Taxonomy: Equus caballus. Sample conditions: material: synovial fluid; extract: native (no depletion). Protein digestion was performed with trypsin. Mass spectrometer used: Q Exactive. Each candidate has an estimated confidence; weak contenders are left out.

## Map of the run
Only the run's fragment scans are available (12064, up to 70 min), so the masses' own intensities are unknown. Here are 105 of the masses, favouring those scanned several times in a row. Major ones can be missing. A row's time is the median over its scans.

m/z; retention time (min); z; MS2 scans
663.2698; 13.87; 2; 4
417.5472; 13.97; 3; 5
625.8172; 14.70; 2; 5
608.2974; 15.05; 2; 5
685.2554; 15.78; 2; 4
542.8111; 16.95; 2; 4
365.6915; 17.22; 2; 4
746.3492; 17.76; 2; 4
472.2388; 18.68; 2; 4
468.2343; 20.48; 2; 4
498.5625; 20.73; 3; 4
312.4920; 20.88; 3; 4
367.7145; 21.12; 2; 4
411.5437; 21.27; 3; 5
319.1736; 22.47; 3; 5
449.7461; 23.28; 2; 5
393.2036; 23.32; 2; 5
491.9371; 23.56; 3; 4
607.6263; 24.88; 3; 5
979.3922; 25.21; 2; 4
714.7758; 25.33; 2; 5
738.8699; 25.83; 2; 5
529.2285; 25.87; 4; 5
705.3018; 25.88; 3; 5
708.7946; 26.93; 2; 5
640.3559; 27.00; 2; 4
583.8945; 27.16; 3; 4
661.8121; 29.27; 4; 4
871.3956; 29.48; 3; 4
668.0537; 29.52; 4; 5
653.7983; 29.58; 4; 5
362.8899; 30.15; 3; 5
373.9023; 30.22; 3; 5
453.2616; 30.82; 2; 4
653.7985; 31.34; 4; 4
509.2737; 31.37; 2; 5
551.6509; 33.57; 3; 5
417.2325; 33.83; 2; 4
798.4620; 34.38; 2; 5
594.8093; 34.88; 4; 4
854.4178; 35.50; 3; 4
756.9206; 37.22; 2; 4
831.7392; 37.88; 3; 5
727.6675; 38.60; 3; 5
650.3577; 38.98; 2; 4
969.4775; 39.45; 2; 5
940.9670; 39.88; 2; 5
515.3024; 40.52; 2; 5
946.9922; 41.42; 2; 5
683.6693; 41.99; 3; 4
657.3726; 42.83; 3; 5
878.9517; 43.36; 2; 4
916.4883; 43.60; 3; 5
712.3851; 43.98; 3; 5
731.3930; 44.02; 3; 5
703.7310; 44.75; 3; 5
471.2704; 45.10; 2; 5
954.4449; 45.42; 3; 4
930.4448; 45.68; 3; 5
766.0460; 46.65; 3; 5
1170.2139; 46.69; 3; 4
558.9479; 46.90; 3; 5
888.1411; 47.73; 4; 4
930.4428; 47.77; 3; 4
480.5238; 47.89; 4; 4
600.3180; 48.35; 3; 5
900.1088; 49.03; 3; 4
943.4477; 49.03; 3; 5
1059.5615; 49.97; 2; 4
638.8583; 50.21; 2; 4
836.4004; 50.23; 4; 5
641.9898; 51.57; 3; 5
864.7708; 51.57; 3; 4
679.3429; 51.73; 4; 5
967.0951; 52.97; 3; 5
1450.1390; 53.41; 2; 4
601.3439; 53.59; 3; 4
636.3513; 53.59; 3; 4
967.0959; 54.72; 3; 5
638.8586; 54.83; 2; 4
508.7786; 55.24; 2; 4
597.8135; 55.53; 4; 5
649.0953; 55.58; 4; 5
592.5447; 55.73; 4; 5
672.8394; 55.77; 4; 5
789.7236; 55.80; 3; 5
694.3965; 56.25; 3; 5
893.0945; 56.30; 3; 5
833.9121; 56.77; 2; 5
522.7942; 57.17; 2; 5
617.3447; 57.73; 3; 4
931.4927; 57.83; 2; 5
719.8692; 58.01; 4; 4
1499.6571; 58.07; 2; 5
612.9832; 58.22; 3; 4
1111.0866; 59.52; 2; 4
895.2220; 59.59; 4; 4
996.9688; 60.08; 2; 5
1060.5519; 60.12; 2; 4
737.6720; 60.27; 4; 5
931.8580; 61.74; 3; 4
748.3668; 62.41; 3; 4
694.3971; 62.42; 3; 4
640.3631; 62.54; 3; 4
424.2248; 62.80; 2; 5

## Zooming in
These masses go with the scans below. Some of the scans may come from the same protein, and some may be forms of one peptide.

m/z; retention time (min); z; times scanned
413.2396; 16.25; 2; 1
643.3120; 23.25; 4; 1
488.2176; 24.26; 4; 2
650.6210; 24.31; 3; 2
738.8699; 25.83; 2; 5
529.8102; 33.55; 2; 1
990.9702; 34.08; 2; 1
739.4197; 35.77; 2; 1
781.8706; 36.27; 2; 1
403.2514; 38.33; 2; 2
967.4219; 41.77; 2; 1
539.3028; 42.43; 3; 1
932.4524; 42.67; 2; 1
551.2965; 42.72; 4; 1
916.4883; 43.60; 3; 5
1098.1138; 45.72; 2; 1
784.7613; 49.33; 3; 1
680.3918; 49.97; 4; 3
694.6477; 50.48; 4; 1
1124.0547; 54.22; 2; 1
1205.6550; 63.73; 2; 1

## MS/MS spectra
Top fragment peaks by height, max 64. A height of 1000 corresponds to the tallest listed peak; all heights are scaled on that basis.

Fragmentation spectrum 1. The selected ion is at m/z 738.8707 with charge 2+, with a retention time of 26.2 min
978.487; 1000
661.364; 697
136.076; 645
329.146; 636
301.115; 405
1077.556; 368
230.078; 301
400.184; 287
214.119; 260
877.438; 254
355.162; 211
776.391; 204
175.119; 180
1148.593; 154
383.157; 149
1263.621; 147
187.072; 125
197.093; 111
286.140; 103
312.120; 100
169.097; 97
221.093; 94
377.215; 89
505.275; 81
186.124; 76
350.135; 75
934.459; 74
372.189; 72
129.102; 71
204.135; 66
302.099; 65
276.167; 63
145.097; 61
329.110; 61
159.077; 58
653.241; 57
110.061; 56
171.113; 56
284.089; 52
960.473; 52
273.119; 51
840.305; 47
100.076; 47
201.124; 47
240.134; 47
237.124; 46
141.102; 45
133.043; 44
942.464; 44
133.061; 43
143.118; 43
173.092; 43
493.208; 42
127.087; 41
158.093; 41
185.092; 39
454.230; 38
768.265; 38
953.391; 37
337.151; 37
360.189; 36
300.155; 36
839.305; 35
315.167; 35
Matched peaks: 175.12 (y1), 276.17 (y2), 377.22 (y3), 505.28 (y4), 661.36 (y6), 776.39 (y7), 877.44 (y8), 978.49 (y9), 1077.56 (y10), 1148.59 (y11), 1263.62 (y12), 214.12 (b2), 329.15 (b3), 400.18 (b4), 158.09 (y1-NH3), 360.19 (y3-NH3), 960.47 (y9-H2O), 197.09 (b2-NH3), 312.12 (b3-NH3), 383.16 (b4-NH3), 186.12 (a2), 372.19 (a4), 143.12 (int. AV-CO), 159.08 (int. DA-CO), 171.11 (int. AV), 187.07 (int. DA), 201.12 (int. VT), 230.08 (int. ND), 286.14 (int. DAV), 301.12 (int. NDA)
Proposed peptide: VNDAVTTDGVQTTR
Chance of being right: 99%
From: Immmunoglobulin lambda light chain variable region (IGL, A0A0A1E6K4)

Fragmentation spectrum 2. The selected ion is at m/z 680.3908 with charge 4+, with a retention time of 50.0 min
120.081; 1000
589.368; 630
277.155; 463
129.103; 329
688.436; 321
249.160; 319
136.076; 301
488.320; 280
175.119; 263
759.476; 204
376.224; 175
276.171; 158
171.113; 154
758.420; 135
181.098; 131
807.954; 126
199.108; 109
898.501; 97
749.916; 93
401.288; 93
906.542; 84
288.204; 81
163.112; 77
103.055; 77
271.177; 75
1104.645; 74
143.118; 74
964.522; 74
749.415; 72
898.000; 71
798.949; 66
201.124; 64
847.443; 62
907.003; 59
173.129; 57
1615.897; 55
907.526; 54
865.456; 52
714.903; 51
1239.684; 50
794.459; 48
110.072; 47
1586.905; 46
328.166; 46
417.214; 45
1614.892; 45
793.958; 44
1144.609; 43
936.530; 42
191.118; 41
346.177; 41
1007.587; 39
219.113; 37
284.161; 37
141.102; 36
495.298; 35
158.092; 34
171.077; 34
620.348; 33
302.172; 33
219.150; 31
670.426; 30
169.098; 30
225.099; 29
Matched peaks: 175.12 (y1), 288.20 (y2), 401.29 (y3), 488.32 (y4), 589.37 (y5), 688.44 (y6), 759.48 (y7), 906.54 (y8), 1007.59 (y9), 1104.65 (y10), 277.16 (b2), 376.22 (b3), 714.90 (b12(2+)), 758.42 (b13(2+)), 1614.89 (b14), 807.95 (b14(2+)), 907.00 (b16(2+)), 158.09 (y1-NH3), 271.18 (y2-NH3), 670.43 (y6-H2O), 495.30 (y9-H2O(2+)), 749.42 (b13-H2O(2+)), 798.95 (b14-H2O(2+)), 898.00 (b16-H2O(2+)), 249.16 (a2), 1586.91 (a14), 143.12 (int. AV-CO), 171.11 (int. AV), 173.13 (int. VT-CO), 181.10 (int. PT-H2O), 191.12 (int. FA-CO), 199.11 (int. PT), 201.12 (int. VT), 219.11 (int. FA), 276.17 (int. FK), 284.16 (int. SVP), 302.17 (int. TSL), 328.17 (int. PTF-H2O), 346.18 (int. PTF), 417.21 (int. PTFA), 120.08 (Imm-F), 136.08 (Imm-Y), 749.92 (b13-H2O(2+) 13C), 898.50 (b16-H2O(2+) 13C), 1615.90 (b14 13C)
Proposed peptide: YLVFKPLREPGQSVPTFAVTSLLR
Chance of being right: 99%
From: Ig-like domain-containing protein (H9GZV1)

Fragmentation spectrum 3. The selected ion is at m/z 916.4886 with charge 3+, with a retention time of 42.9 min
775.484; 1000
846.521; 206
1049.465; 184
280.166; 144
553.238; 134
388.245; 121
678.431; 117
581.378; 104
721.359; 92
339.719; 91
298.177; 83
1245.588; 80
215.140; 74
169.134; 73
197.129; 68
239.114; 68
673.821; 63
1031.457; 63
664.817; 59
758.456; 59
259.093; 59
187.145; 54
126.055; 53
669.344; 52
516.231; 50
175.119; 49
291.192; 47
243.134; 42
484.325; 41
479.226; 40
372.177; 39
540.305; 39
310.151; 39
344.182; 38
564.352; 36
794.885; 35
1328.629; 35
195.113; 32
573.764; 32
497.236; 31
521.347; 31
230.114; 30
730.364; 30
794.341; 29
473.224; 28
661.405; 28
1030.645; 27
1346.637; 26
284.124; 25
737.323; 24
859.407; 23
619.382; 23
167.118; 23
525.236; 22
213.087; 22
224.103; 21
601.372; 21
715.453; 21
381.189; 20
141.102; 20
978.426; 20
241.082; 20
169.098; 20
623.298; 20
Matched peaks: 175.12 (y1), 484.33 (y4), 581.38 (y5), 291.19 (y5(2+)), 678.43 (y6), 339.72 (y6(2+)), 775.48 (y7), 388.25 (y7(2+)), 846.52 (y8), 1030.65 (y10), 239.11 (b2), 310.15 (b3), 381.19 (b4), 553.24 (b6), 737.32 (b8), 794.34 (b9), 978.43 (b11), 1049.47 (b12), 525.24 (b12(2+)), 573.76 (b13(2+)), 1245.59 (b14), 623.30 (b14(2+)), 1346.64 (b15), 673.82 (b15(2+)), 730.36 (b16(2+)), 794.89 (b17(2+)), 859.41 (b18(2+)), 564.35 (y5-NH3), 661.41 (y6-NH3), 758.46 (y7-NH3), 1031.46 (b12-H2O), 516.23 (b12-H2O(2+)), 1328.63 (b15-H2O), 664.82 (b15-H2O(2+)), 721.36 (b16-H2O(2+)), 141.10 (int. AP-CO), 167.12 (int. PP-CO), 169.10 (int. AP), 169.13 (int. PV-CO), 187.15 (int. TI-CO), 195.11 (int. PP), 197.13 (int. PV), 213.09 (int. DP), 215.14 (int. TI), 241.08 (int. EE-H2O), 243.13 (int. IE), 259.09 (int. EE), 280.17 (int. PVT-H2O), 298.18 (int. PVT), 344.18 (int. TIE), 372.18 (int. IEE), 473.22 (int. TIEE), 497.24 (int. PSGPSA), 540.31 (int. PVTIE), 601.37 (int. PPPPVL), 669.34 (int. PVTIEE)
Proposed peptide: THAAGDPSGPSAPVTIEELAAPPPPVLR
Chance of being right: 99%
From: Alpha-1-B glycoprotein (A1BG, F6VJR6)

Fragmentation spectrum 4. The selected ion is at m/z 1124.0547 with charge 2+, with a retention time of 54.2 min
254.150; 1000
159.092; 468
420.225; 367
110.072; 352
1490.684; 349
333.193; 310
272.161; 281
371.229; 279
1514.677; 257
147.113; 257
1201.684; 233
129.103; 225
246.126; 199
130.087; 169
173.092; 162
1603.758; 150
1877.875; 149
Matched peaks: 147.11 (y1), 333.19 (y2), 420.23 (y3), 1490.68 (y13), 1603.76 (y14), 173.09 (b2), 272.16 (b3), 371.23 (b4), 1514.68 (b14), 129.10 (y1-H2O), 130.09 (y1-NH3), 254.15 (b3-H2O), 159.09 (Imm-W)
Proposed peptide: ATVVC(cam)LISDFSPSDLTVSWK + a sodium ion in place of a proton (+21.982 Da) (site open)
Chance of being right: 40%
From: a variant or close relative of Immmunoglobulin lambda light chain variable region (IGL, A0A0A1E6K4), if the peptide is right

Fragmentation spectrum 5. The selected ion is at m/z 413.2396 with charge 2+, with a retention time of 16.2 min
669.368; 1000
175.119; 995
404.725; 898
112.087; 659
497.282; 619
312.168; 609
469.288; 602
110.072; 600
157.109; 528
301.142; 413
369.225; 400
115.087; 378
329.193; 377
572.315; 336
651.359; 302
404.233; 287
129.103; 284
Matched peaks: 175.12 (y1), 669.37 (y7), 329.19 (b3), 497.28 (b5), 651.36 (b7), 157.11 (y1-H2O), 312.17 (b3-NH3), 469.29 (a5), 404.23 (parent-H2O(2+)), 404.73 (parent-NH3(2+)), 112.09 (Imm-R-NH3)
Proposed peptide: RTAPAPGR
Chance of being right: 98%
From: Chromatin assembly factor 1 subunit A (CHAF1A, A0A9L0QWW4)

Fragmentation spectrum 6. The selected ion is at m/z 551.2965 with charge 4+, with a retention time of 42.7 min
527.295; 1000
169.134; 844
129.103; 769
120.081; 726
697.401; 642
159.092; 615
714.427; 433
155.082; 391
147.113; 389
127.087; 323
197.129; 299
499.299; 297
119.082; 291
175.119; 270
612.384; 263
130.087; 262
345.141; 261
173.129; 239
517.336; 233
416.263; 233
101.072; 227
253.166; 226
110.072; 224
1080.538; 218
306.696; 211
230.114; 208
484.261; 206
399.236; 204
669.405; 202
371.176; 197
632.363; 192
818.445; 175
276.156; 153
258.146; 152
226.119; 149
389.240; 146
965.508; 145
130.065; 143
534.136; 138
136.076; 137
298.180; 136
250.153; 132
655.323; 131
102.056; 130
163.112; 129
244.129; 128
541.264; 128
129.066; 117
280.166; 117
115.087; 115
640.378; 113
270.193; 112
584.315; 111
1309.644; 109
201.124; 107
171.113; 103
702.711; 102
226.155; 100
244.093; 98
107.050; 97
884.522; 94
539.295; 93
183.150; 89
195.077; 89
Matched peaks: 147.11 (y1), 276.16 (y2), 389.24 (y3), 517.34 (y4), 632.36 (y5), 818.45 (y6), 965.51 (y7), 1080.54 (y8), 1309.64 (y10), 655.32 (y10(2+)), 270.19 (b2), 399.24 (b3), 527.30 (b4), 640.38 (b5), 697.40 (b6), 129.10 (y1-H2O), 130.09 (y1-NH3), 258.15 (y2-H2O), 253.17 (b2-NH3), 127.09 (b2-NH3(2+)), 499.30 (a4), 612.38 (a5), 669.41 (a6), 155.08 (int. GP), 169.13 (int. PV-CO), 171.11 (int. LG), 173.13 (int. VT-CO), 197.13 (int. PV), 201.12 (int. VT), 230.11 (int. TQ), 244.09 (int. QD), 244.13 (int. DK), 345.14 (int. TQD), 541.26 (int. PVTQD), 101.07 (Imm-Q), 102.06 (Imm-E), 120.08 (Imm-F), 159.09 (Imm-W)
Proposed peptide: LREQLGPVTQDFWDKLEK
Chance of being right: 99%
From: Apolipoprotein A-I (APOA1, A0A9L0RR06)

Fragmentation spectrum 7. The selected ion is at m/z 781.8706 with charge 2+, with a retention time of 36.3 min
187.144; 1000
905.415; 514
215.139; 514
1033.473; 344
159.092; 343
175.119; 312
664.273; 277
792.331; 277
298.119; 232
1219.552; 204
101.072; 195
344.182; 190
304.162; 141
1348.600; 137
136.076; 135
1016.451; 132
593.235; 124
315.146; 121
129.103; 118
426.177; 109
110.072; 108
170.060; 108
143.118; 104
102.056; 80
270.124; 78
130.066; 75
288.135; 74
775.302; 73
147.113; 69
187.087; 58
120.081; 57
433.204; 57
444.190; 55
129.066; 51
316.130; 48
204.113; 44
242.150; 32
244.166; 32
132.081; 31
Matched peaks: 175.12 (y1), 304.16 (y2), 433.20 (y3), 593.24 (y4), 664.27 (y5), 792.33 (y6), 905.42 (y7), 1033.47 (y8), 1219.55 (y9), 1348.60 (y10), 215.14 (b2), 344.18 (b3), 775.30 (y6-NH3), 1016.45 (y8-NH3), 187.14 (a2), 242.15 (int. QL), 288.14 (int. EW-CO), 298.12 (int. EW-H2O), 315.15 (int. WQ), 316.13 (int. EW), 426.18 (int. EWQ-H2O), 444.19 (int. EWQ), 101.07 (Imm-Q), 102.06 (Imm-E), 159.09 (Imm-W)
Proposed peptide: TLEWQLQAC(cam)EER
Chance of being right: 99%
From: Complement factor properdin (CFP, F6SP74)

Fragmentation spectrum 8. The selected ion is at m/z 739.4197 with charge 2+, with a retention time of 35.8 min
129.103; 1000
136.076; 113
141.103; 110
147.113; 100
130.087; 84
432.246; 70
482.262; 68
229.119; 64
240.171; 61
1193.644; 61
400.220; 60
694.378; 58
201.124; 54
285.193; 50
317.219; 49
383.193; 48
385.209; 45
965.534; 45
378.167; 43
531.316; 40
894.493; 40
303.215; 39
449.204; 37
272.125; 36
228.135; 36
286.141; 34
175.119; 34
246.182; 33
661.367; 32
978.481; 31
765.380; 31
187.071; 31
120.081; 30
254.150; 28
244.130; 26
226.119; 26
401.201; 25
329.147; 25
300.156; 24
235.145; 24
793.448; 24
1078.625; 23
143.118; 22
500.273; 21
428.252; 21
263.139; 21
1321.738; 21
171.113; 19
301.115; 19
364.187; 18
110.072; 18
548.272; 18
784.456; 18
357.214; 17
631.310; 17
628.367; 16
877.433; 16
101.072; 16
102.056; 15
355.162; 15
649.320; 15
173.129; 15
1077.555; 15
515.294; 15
Matched peaks: 147.11 (y1), 246.18 (y2), 317.22 (y3), 432.25 (y4), 531.32 (y5), 694.38 (y6), 793.45 (y7), 894.49 (y8), 965.53 (y9), 1078.63 (y10), 1193.64 (y11), 1321.74 (y12), 661.37 (y12(2+)), 285.19 (b2), 400.22 (b3), 784.46 (b7), 130.09 (y1-NH3), 383.19 (b3-NH3), 129.10 (a1), 143.12 (int. AV-CO), 171.11 (int. AV), 173.13 (int. TV-CO), 187.07 (int. DA), 201.12 (int. TV), 229.12 (int. DL), 235.15 (int. VY-CO), 244.13 (int. KD), 263.14 (int. VY), 286.14 (int. VDA), 300.16 (int. DLA), 357.21 (int. KDL), 364.19 (int. TVY), 378.17 (int. YVD), 385.21 (int. VDAV), 401.20 (int. DLAT), 428.25 (int. KDLA), 449.20 (int. YVDA), 136.08 (Imm-Y)
Proposed peptide: (cam)-VKDLATVYVDAVK
Chance of being right: 90%
From: Apolipoprotein A-I (APOA1, A0A9L0RR06)

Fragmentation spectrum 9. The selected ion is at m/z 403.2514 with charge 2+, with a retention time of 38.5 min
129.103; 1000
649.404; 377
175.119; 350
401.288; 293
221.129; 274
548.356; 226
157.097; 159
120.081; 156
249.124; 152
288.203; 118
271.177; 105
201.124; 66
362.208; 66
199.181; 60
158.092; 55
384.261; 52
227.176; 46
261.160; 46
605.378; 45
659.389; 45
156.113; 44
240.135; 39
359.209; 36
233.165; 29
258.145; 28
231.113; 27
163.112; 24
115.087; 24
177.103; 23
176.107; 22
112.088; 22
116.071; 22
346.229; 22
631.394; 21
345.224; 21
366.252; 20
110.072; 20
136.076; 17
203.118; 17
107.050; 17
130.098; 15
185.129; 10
Matched peaks: 175.12 (y1), 288.20 (y2), 401.29 (y3), 548.36 (y4), 649.40 (y5), 157.10 (b2), 258.15 (b3), 158.09 (y1-NH3), 271.18 (y2-NH3), 384.26 (y3-NH3), 240.14 (b3-H2O), 129.10 (a2), 199.18 (int. LL-CO), 201.12 (int. VT), 221.13 (int. TF-CO), 227.18 (int. LL), 231.11 (int. TF-H2O), 233.17 (int. FL-CO), 249.12 (int. TF), 261.16 (int. FL), 362.21 (int. TFL), 112.09 (Imm-R-NH3), 120.08 (Imm-F)
Proposed peptide: GVTFLLR
Chance of being right: 98%
From: Alpha-1-B glycoprotein (A1BG, F6VJR6)

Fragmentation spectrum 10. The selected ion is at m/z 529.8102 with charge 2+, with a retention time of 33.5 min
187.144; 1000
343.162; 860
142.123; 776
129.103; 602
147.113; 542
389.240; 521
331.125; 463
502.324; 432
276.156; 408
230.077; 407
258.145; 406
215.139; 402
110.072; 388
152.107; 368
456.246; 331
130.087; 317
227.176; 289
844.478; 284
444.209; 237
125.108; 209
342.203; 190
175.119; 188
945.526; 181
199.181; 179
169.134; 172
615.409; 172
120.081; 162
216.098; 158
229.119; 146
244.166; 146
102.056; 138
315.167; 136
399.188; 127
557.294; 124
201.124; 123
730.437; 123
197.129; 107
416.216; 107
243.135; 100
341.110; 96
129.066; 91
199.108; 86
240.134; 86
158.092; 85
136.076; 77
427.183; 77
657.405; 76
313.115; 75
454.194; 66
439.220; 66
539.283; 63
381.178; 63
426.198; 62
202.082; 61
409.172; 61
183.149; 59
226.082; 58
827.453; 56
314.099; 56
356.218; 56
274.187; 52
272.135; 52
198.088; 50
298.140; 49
Matched peaks: 147.11 (y1), 276.16 (y2), 389.24 (y3), 502.32 (y4), 615.41 (y5), 730.44 (y6), 844.48 (y7), 945.53 (y8), 215.14 (b2), 444.21 (b4), 557.29 (b5), 129.10 (y1-H2O), 130.09 (y1-NH3), 258.15 (y2-H2O), 827.45 (y7-NH3), 197.13 (b2-H2O), 426.20 (b4-H2O), 427.18 (b4-NH3), 539.28 (b5-H2O), 187.14 (a2), 416.22 (a4), 198.09 (int. TN-H2O), 199.18 (int. IL-CO), 201.12 (int. DI-CO), 202.08 (int. ND-CO), 216.10 (int. TN), 227.18 (int. IL), 229.12 (int. DI), 230.08 (int. ND), 243.14 (int. LE), 313.12 (int. TND-H2O), 331.13 (int. TND), 342.20 (int. DIL), 343.16 (int. NDI), 356.22 (int. LLE), 456.25 (int. NDIL), 102.06 (Imm-E)
Proposed peptide: LTNDILLEK
Chance of being right: 99%
From: Afamin (AFM, F7B3I5)

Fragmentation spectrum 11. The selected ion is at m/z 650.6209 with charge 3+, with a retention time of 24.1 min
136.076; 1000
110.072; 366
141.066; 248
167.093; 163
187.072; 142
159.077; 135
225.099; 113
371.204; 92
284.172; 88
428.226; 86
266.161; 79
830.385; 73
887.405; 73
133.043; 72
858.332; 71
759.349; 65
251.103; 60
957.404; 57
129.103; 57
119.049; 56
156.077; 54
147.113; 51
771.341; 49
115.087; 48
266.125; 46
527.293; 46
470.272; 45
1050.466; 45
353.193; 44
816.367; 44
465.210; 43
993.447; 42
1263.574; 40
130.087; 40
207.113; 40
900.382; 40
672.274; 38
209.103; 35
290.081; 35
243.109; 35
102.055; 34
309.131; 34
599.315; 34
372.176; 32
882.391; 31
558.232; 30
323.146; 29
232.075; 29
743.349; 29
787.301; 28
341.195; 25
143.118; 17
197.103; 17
Matched peaks: 147.11 (y1), 284.17 (y2), 371.20 (y3), 470.27 (y4), 599.32 (y5), 759.35 (y6), 830.39 (y7), 993.45 (y8), 882.39 (y14(2+)), 187.07 (b2), 858.33 (b7), 957.40 (b8), 129.10 (y1-H2O), 130.09 (y1-NH3), 266.16 (y2-H2O), 353.19 (y3-H2O), 159.08 (a2), 197.10 (int. SH-CO), 225.10 (int. SH), 232.08 (int. AC(cam)), 266.13 (int. AH(cam)), 290.08 (int. C(cam)E), 309.13 (int. H(cam)N), 558.23 (int. YEAH(cam)), 102.06 (Imm-E), 110.07 (Imm-H), 133.04 (Imm-C(cam)), 136.08 (Imm-Y)
Proposed peptide: ADYEAH(cam)NVYAC(cam)EVSHK
Chance of being right: 50%
Competing matches: ADYE(cam)AHNVYAC(cam)EVSHK [15%]
Positional isomers that this scan does not fully resolve.
From: Ig-like domain-containing protein (A0A3Q2LJM7), if the peptide is right

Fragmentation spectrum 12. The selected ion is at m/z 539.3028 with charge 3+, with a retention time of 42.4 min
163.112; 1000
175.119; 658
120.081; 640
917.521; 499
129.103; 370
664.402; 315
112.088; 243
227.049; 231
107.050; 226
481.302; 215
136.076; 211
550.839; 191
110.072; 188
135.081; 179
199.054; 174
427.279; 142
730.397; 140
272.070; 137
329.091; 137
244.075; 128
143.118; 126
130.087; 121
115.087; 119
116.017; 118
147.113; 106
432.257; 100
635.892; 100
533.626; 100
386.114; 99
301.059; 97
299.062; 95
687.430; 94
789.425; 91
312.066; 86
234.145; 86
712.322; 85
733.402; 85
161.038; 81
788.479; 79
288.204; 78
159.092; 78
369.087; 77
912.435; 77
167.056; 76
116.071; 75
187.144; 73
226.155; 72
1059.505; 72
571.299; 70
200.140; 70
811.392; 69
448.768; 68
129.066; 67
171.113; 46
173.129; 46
Matched peaks: 175.12 (y1), 481.30 (y8(2+)), 272.07 (b2), 329.09 (b3), 386.11 (b4), 712.32 (b7), 811.39 (b8), 912.44 (b9), 1059.51 (b10), 427.28 (y3-NH3), 687.43 (y5-NH3), 788.48 (y6-NH3), 550.84 (y9-NH3(2+)), 635.89 (y11-NH3(2+)), 664.40 (y12-NH3(2+)), 312.07 (b3-NH3), 369.09 (b4-NH3), 116.02 (a1), 244.08 (a2), 533.63 (parent-NH3(3+)), 143.12 (int. GL-CO), 171.11 (int. GL), 112.09 (Imm-R-NH3), 120.08 (Imm-F)
Proposed peptide: C(pyrocam)QGGLRGVTFLLRR
Chance of being right: 75%
From: Alpha-1-B glycoprotein (A1BG, F6VJR6), if the peptide is right

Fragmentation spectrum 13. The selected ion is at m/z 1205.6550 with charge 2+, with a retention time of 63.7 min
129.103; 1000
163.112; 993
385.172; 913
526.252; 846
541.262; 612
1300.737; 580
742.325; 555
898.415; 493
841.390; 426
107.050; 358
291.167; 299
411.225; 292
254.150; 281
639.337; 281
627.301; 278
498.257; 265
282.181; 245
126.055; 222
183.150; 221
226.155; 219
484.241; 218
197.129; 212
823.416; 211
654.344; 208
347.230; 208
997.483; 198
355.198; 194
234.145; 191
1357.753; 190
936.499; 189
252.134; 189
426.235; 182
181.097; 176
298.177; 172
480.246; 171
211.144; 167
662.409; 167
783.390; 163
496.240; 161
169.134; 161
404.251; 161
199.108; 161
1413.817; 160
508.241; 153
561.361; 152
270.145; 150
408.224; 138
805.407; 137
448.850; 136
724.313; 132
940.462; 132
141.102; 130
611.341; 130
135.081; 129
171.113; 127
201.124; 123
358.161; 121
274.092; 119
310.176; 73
Matched peaks: 234.15 (y2), 347.23 (y3), 561.36 (y5), 662.41 (y6), 1300.74 (y12), 1413.82 (y13), 254.15 (b2), 355.20 (b3), 426.24 (b4), 541.26 (b5), 654.34 (b6), 783.39 (b7), 898.42 (b8), 997.48 (b9), 408.22 (b4-H2O), 129.10 (a1), 226.16 (a2), 252.13 (int. PTA-H2O), 270.15 (int. PTA), 282.18 (int. PLA), 358.16 (int. DLE), 385.17 (int. PTAD), 411.23 (int. PLAE), 498.26 (int. PTADL), 526.25 (int. PLAED), 627.30 (int. PTADLE), 639.34 (int. PLAEDI)
Proposed peptide: (cam)-VPTADLEDVLPLAEDITTILSK
Chance of being right: 75%
From: Vitamin D-binding protein (GC, F6T0P6), if the peptide is right

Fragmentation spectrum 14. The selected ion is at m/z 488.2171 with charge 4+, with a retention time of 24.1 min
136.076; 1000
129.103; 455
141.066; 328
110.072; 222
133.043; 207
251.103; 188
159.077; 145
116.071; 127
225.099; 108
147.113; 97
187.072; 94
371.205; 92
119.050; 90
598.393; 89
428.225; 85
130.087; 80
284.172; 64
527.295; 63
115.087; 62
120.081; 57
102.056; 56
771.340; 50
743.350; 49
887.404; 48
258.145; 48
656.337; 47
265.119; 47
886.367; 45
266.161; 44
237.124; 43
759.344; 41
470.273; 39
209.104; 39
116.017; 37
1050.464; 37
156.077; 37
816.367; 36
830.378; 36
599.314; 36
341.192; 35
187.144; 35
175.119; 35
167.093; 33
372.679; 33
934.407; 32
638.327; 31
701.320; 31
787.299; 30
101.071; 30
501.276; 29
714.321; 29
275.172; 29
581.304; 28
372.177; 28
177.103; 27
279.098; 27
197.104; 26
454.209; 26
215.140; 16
Matched peaks: 147.11 (y1), 284.17 (y2), 371.21 (y3), 470.27 (y4), 656.34 (y5), 816.37 (y6), 887.40 (y7), 1050.46 (y8), 187.07 (b2), 129.10 (y1-H2O), 130.09 (y1-NH3), 266.16 (y2-H2O), 177.10 (y3-H2O(2+)), 638.33 (y5-H2O), 159.08 (a2), 197.10 (int. SH-CO), 209.10 (int. AH), 225.10 (int. SH), 251.10 (int. DY-CO), 279.10 (int. DY), 102.06 (Imm-E), 110.07 (Imm-H), 133.04 (Imm-C(cam)), 136.08 (Imm-Y)
Proposed peptide: ADYEAHNVYAC(cam)E(cam)VSHK
Chance of being right: 40%
Competing matches: ADYEAHNVYAC(cam)EVSH(cam)K [20%]; ADYEAH(cam)NVYAC(cam)EVSHK [5%]
Positional isomers that this scan does not fully resolve.
From: Ig-like domain-containing protein (A0A3Q2LJM7), if the peptide is right

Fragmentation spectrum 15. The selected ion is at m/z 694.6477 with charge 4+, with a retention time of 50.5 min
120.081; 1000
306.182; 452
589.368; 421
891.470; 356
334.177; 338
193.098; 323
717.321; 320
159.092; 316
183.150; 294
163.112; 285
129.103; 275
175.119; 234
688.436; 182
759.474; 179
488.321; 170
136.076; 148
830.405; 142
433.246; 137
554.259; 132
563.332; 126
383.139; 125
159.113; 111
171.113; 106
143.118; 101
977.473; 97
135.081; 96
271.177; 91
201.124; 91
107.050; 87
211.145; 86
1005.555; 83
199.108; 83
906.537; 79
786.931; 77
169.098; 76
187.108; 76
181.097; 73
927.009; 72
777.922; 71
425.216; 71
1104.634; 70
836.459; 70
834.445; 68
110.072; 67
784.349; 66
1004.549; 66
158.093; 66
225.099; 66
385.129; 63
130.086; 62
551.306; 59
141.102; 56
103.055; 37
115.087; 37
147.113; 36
Matched peaks: 175.12 (y1), 488.32 (y4), 589.37 (y5), 688.44 (y6), 759.47 (y7), 906.54 (y8), 1104.63 (y10), 334.18 (b2), 433.25 (b3), 786.93 (b13(2+)), 836.46 (b14(2+)), 158.09 (y1-NH3), 271.18 (y2-NH3), 777.92 (b13-H2O(2+)), 927.01 (b16-NH3(2+)), 193.10 (a1), 306.18 (a2), 143.12 (int. AV-CO), 159.11 (int. SV-CO), 169.10 (int. SV-H2O), 171.11 (int. AV), 181.10 (int. PT-H2O), 183.15 (int. PL-CO), 187.11 (int. SV), 199.11 (int. PT), 201.12 (int. VT), 211.15 (int. PL), 120.08 (Imm-F), 136.08 (Imm-Y)
Proposed peptide: (cam)-YLVFKPLREPGQSVPTFAVTSLLR
Chance of being right: 40%
From: Ig-like domain-containing protein (H9GZV1), if the peptide is right

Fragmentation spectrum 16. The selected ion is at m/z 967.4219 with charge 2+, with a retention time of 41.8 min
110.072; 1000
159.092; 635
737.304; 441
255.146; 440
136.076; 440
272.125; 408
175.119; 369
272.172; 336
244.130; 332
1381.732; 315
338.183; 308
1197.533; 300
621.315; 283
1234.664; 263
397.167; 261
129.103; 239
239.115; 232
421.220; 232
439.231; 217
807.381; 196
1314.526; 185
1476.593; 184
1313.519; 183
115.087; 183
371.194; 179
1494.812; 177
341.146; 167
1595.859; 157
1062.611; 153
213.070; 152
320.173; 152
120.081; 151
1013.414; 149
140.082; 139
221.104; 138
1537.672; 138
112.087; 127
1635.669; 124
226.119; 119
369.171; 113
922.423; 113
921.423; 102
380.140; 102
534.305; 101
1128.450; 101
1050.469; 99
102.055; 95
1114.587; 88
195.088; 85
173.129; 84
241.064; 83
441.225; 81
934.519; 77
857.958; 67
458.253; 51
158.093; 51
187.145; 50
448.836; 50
Matched peaks: 175.12 (y1), 272.17 (y2), 458.25 (y3), 621.32 (y4), 807.38 (y6), 921.42 (y7), 1050.47 (y8), 1197.53 (y9), 1537.67 (y12), 241.06 (b2), 397.17 (b3), 737.30 (b6), 1013.41 (b8), 1313.52 (b11), 1476.59 (b12), 158.09 (y1-NH3), 255.15 (y2-NH3), 441.23 (y3-NH3), 380.14 (b3-NH3), 213.07 (a2), 369.17 (a3), 226.12 (int. PQ), 341.15 (int. PQD), 102.06 (Imm-E), 112.09 (Imm-R-NH3), 120.08 (Imm-F), 136.08 (Imm-Y), 159.09 (Imm-W), 922.42 (y7 13C), 1314.53 (b11 13C)
Proposed peptide: C(pyrocam)PRPQDFENGEYWPR
Chance of being right: 75%
From: Complement factor B (CFB, A0A3Q2IDD2), if the peptide is right

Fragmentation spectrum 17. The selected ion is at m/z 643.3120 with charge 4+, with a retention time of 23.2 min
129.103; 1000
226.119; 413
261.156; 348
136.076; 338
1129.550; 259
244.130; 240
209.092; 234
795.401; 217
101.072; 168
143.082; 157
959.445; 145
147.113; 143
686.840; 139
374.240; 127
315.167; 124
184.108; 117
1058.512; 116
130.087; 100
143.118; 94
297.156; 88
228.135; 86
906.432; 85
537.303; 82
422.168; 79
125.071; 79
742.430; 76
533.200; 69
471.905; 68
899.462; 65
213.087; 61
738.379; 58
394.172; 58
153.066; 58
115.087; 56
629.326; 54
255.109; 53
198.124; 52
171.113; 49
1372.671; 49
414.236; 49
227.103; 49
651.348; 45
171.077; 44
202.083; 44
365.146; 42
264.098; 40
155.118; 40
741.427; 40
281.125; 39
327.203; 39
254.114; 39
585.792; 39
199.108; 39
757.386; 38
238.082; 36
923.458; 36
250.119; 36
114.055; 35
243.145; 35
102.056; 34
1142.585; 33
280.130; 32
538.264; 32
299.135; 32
Matched peaks: 147.11 (y1), 394.17 (y3), 255.11 (y4(2+)), 228.14 (b2), 327.20 (b3), 129.10 (y1-H2O), 130.09 (y1-NH3), 101.07 (Imm-Q), 102.06 (Imm-E), 136.08 (Imm-Y)
Proposed peptide: NLVGHQRIHTGEKPYGC(cam)NDC(cam)SK
Chance of being right: 25%

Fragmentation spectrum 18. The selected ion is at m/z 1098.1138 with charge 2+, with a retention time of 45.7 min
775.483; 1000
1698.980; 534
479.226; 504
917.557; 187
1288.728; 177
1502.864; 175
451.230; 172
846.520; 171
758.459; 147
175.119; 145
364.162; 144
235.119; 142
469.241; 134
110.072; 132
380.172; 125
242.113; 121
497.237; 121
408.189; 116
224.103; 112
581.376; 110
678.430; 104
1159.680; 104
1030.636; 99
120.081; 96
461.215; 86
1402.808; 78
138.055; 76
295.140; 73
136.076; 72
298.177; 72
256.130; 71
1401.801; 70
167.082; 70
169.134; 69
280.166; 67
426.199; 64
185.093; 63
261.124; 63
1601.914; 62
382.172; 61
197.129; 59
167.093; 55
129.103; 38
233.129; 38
Compared with scan 3, the neutral mass is about 552.23 Da lighter. Shared peaks include scan 3's y1, y5, y6, y7, y8 and y10. Shifted by that mass: that scan's b8 to 185.09 (b2 here), b9 to 242.11 (b3 here), b11 to 426.20 (b5 here), b12 to 497.24 (b6 here).
Matched peaks: 175.12 (y1), 581.38 (y5), 678.43 (y6), 775.48 (y7), 846.52 (y8), 917.56 (y9), 1030.64 (y10), 1159.68 (y11), 1288.73 (y12), 1401.80 (y13), 1502.86 (y14), 1601.91 (y15), 1698.98 (y16), 185.09 (b2), 242.11 (b3), 426.20 (b5), 497.24 (b6), 758.46 (y7-NH3), 167.08 (b2-H2O), 224.10 (b3-H2O), 408.19 (b5-H2O), 479.23 (b6-H2O), 469.24 (a6), 169.13 (int. PV-CO), 197.13 (int. PV), 256.13 (int. PSA), 280.17 (int. PVT-H2O), 298.18 (int. PVT), 1402.81 (y13 13C)
Proposed peptide: PSGPSAPVTIEELAAPPPPVLR
Chance of being right: 99%
From: Alpha-1-B glycoprotein (A1BG, F6VJR6)

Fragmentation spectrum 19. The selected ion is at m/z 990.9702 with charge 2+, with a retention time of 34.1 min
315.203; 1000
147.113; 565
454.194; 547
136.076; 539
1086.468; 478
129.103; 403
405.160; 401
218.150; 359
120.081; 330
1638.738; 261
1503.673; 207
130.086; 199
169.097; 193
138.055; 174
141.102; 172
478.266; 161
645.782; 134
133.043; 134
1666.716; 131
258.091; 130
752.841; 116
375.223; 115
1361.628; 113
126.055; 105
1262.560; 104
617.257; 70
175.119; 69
Matched peaks: 147.11 (y1), 218.15 (y2), 315.20 (y3), 478.27 (y4), 258.09 (b2), 405.16 (b3), 1086.47 (b9), 645.78 (b11(2+)), 1503.67 (b13), 129.10 (y1-H2O), 130.09 (y1-NH3), 133.04 (a1), 141.10 (int. PA-CO), 169.10 (int. PA), 120.08 (Imm-F), 136.08 (Imm-Y)
Proposed peptide: C(cam)PFPSRPEN(deam)GFVNYPAK
Chance of being right: 95%
From: Beta-2-glycoprotein 1 (APOH, F6Z041)

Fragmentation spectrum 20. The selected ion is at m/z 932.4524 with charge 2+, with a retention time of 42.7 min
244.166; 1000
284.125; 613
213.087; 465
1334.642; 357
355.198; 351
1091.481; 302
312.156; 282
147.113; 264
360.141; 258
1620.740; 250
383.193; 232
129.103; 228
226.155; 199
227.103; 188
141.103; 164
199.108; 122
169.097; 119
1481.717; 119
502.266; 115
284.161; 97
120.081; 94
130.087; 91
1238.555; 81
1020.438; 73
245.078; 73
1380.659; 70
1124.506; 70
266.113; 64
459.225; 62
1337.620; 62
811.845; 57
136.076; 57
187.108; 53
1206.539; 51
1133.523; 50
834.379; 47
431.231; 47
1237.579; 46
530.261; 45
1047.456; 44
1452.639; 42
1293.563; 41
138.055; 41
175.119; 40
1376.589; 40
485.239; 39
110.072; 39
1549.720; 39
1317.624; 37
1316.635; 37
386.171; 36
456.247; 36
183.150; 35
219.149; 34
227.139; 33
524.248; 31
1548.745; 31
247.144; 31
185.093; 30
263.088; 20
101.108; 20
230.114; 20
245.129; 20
Matched peaks: 147.11 (y1), 244.17 (y2), 1124.51 (y10), 1237.58 (y11), 1334.64 (y12), 1481.72 (y13), 169.10 (b2), 284.13 (b3), 383.19 (b4), 530.26 (b5), 1620.74 (b15), 129.10 (y1-H2O), 130.09 (y1-NH3), 226.16 (y2-H2O), 227.14 (y2-NH3), 1316.64 (y12-H2O), 1317.62 (y12-NH3), 266.11 (b3-H2O), 141.10 (a2), 355.20 (a4), 502.27 (a5), 185.09 (int. PD-CO), 199.11 (int. TP), 213.09 (int. PD), 219.15 (int. VF-CO), 245.13 (int. FP), 247.14 (int. VF), 312.16 (int. PDV), 459.23 (int. PDVF), 101.11 (Imm-K), 120.08 (Imm-F)
Proposed peptide: APDVFPLTIC(cam)GNTPDPK, carrying a sodium ion in place of a proton (+21.982 Da) at an undetermined site
Chance of being right: 90%
From: Immunoglobulin heavy constant mu (IGHM, H9GZQ9)

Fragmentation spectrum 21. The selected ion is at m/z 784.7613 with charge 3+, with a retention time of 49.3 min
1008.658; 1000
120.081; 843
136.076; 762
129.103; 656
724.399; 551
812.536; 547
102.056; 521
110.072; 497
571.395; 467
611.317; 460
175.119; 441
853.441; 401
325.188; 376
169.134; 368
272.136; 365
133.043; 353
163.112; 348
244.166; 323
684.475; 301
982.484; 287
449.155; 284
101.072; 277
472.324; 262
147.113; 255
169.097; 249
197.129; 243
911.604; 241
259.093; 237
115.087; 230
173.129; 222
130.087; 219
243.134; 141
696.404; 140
Matched peaks: 175.12 (y1), 472.32 (y4), 571.40 (y5), 684.48 (y6), 812.54 (y7), 911.60 (y8), 1008.66 (y9), 272.14 (b2), 611.32 (b5), 724.40 (b6), 853.44 (b7), 982.48 (b8), 696.40 (a6), 169.13 (int. PV-CO), 197.13 (int. PV), 243.13 (int. EL), 259.09 (int. EE), 325.19 (int. PVQ), 101.07 (Imm-Q), 102.06 (Imm-E), 133.04 (Imm-C(cam))
Proposed peptide: RDPELLEETC(cam)TPVQLVALIR
Chance of being right: 99%
From: Multiple inositol polyphosphate phosphatase 1 (MINPP1, A0A9L0TIY7)

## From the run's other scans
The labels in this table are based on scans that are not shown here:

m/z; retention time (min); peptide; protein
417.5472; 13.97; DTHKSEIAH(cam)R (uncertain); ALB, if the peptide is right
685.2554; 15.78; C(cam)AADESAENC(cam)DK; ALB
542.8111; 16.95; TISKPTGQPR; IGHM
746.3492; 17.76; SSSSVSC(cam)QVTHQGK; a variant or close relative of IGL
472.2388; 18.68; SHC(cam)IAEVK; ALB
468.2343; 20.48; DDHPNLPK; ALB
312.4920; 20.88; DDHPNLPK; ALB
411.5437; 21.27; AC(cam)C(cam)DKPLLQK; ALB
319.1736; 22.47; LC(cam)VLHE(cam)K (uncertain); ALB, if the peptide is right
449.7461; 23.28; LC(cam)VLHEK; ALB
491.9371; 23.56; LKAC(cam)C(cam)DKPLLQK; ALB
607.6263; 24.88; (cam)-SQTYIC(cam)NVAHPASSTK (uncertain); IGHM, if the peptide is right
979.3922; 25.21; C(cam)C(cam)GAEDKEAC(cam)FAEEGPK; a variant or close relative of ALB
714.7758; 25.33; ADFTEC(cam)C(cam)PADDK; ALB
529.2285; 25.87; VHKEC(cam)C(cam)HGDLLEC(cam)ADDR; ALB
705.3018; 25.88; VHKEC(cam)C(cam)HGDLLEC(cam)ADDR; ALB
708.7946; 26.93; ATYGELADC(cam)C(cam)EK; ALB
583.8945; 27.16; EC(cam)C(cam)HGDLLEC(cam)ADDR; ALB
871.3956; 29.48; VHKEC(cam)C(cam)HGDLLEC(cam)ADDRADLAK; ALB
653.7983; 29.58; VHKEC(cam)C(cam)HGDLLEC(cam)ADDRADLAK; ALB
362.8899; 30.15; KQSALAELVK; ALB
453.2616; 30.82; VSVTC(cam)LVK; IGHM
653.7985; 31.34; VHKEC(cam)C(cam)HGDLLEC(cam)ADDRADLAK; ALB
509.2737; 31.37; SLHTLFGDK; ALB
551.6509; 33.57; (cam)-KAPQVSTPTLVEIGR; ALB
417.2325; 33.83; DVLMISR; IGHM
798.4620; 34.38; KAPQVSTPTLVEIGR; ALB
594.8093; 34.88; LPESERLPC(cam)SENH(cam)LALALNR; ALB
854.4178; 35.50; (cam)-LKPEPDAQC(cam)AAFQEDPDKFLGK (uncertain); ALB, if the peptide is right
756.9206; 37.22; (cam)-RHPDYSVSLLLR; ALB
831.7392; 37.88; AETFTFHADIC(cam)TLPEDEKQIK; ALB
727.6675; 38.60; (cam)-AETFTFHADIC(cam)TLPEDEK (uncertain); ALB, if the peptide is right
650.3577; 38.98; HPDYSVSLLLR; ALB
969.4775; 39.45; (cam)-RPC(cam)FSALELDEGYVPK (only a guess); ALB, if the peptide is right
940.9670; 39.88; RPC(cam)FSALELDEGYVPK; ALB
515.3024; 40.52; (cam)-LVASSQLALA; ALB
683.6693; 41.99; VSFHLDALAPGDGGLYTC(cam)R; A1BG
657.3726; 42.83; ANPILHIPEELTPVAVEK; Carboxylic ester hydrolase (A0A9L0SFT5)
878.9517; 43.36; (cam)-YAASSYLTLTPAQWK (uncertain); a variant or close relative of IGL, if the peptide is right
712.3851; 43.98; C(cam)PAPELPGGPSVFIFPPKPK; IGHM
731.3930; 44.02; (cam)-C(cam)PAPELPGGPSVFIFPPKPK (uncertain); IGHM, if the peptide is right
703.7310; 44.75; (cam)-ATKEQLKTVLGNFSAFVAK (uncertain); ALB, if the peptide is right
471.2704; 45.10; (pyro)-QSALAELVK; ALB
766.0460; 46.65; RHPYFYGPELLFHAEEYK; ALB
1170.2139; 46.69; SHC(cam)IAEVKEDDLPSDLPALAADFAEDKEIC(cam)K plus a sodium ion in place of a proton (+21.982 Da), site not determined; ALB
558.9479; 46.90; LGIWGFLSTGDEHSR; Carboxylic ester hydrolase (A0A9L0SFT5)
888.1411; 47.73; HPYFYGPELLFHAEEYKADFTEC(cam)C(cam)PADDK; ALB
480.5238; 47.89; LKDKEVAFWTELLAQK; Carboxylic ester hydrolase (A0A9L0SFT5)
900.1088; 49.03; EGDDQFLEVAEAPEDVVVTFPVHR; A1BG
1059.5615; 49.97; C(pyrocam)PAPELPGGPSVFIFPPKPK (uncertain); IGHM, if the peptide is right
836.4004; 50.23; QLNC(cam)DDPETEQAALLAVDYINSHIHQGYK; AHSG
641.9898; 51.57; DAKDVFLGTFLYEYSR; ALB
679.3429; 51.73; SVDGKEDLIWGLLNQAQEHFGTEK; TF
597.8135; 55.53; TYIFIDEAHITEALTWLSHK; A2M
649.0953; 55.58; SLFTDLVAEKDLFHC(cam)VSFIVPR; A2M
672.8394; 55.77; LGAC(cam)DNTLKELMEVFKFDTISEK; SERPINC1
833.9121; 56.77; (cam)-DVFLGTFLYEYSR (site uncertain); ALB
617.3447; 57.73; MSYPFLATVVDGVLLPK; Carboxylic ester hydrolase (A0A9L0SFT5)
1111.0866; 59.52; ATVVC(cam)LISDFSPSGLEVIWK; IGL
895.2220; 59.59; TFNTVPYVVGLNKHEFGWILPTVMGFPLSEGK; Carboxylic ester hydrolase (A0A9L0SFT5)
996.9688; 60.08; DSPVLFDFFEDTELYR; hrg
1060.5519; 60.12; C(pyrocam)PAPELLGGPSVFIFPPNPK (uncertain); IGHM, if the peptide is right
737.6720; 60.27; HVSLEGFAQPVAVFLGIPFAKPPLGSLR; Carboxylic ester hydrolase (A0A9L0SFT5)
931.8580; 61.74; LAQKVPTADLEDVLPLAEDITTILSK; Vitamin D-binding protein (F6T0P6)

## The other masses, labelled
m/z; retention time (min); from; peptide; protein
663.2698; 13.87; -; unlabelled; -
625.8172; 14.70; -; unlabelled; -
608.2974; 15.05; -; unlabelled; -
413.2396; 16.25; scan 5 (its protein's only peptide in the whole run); RTAPAPGR; CHAF1A (rests on one peptide)
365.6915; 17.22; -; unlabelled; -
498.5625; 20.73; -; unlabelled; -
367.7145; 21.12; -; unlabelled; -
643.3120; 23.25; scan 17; NLVGHQRIHTGEKPYGC(cam)NDC(cam)SK (only a guess); -
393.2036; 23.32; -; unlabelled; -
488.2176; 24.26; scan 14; ADYEAHNVYAC(cam)E(cam)VSHK (only a guess); Ig-like domain-containing protein (A0A3Q2LJM7), if the peptide is right
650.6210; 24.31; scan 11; ADYEAH(cam)NVYAC(cam)EVSHK (uncertain); Ig-like domain-containing protein (A0A3Q2LJM7), if the peptide is right
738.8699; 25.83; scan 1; VNDAVTTDGVQTTR; IGL
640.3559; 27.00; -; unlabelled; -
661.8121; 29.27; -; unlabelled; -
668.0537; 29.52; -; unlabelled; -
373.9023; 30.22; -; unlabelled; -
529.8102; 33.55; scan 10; LTNDILLEK; AFM
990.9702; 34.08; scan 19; C(cam)PFPSRPEN(deam)GFVNYPAK; APOH
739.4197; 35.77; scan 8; (cam)-VKDLATVYVDAVK; APOA1
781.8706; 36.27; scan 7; TLEWQLQAC(cam)EER; CFP
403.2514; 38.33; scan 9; GVTFLLR; A1BG
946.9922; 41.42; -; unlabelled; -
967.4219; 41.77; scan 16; C(pyrocam)PRPQDFENGEYWPR (uncertain); CFB, if the peptide is right
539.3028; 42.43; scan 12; C(pyrocam)QGGLRGVTFLLRR (uncertain); A1BG, if the peptide is right
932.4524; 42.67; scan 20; APDVFPLTIC(cam)GNTPDPK with a sodium ion in place of a proton (+21.982 Da) (unlocalised); IGHM
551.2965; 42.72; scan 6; LREQLGPVTQDFWDKLEK; APOA1
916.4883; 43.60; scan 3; THAAGDPSGPSAPVTIEELAAPPPPVLR; A1BG
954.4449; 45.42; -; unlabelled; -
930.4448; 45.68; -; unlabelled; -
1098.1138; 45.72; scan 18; PSGPSAPVTIEELAAPPPPVLR; A1BG
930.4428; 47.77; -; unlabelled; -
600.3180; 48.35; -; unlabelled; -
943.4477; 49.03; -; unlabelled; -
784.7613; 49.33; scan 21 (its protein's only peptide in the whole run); RDPELLEETC(cam)TPVQLVALIR; MINPP1 (rests on one peptide)
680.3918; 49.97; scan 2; YLVFKPLREPGQSVPTFAVTSLLR; Ig-like domain-containing protein (H9GZV1)
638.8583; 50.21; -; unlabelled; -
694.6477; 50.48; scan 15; (cam)-YLVFKPLREPGQSVPTFAVTSLLR (only a guess); Ig-like domain-containing protein (H9GZV1), if the peptide is right
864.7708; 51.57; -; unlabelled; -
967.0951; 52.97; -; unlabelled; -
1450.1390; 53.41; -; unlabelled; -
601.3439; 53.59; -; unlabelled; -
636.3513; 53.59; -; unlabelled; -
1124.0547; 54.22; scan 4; ATVVC(cam)LISDFSPSDLTVSWK, carrying a sodium ion in place of a proton (+21.982 Da) at an undetermined site (only a guess); a variant or close relative of IGL, if the peptide is right
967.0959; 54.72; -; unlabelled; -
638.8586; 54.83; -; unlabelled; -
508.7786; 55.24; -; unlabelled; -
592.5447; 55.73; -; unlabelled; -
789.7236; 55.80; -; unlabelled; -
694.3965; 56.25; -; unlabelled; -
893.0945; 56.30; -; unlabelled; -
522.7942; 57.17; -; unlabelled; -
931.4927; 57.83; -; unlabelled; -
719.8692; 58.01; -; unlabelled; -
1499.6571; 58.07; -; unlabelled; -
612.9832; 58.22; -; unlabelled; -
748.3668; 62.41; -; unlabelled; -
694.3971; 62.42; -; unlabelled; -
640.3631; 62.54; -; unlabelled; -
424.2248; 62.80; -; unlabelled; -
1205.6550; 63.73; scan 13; (cam)-VPTADLEDVLPLAEDITTILSK (uncertain); Vitamin D-binding protein (F6T0P6), if the peptide is right

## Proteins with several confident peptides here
- Scans 3, 9 and 18: 3 peptides of Alpha-1-B glycoprotein (A1BG, F6VJR6). These scans cover residues 148-154 and 189-216 of its 506 residues. Scan 12 may belong here too.
- Scans 6 and 8: 2 peptides of Apolipoprotein A-I (APOA1, A0A9L0RR06). These scans cover residues 34-46 and 83-100 of its 251 residues.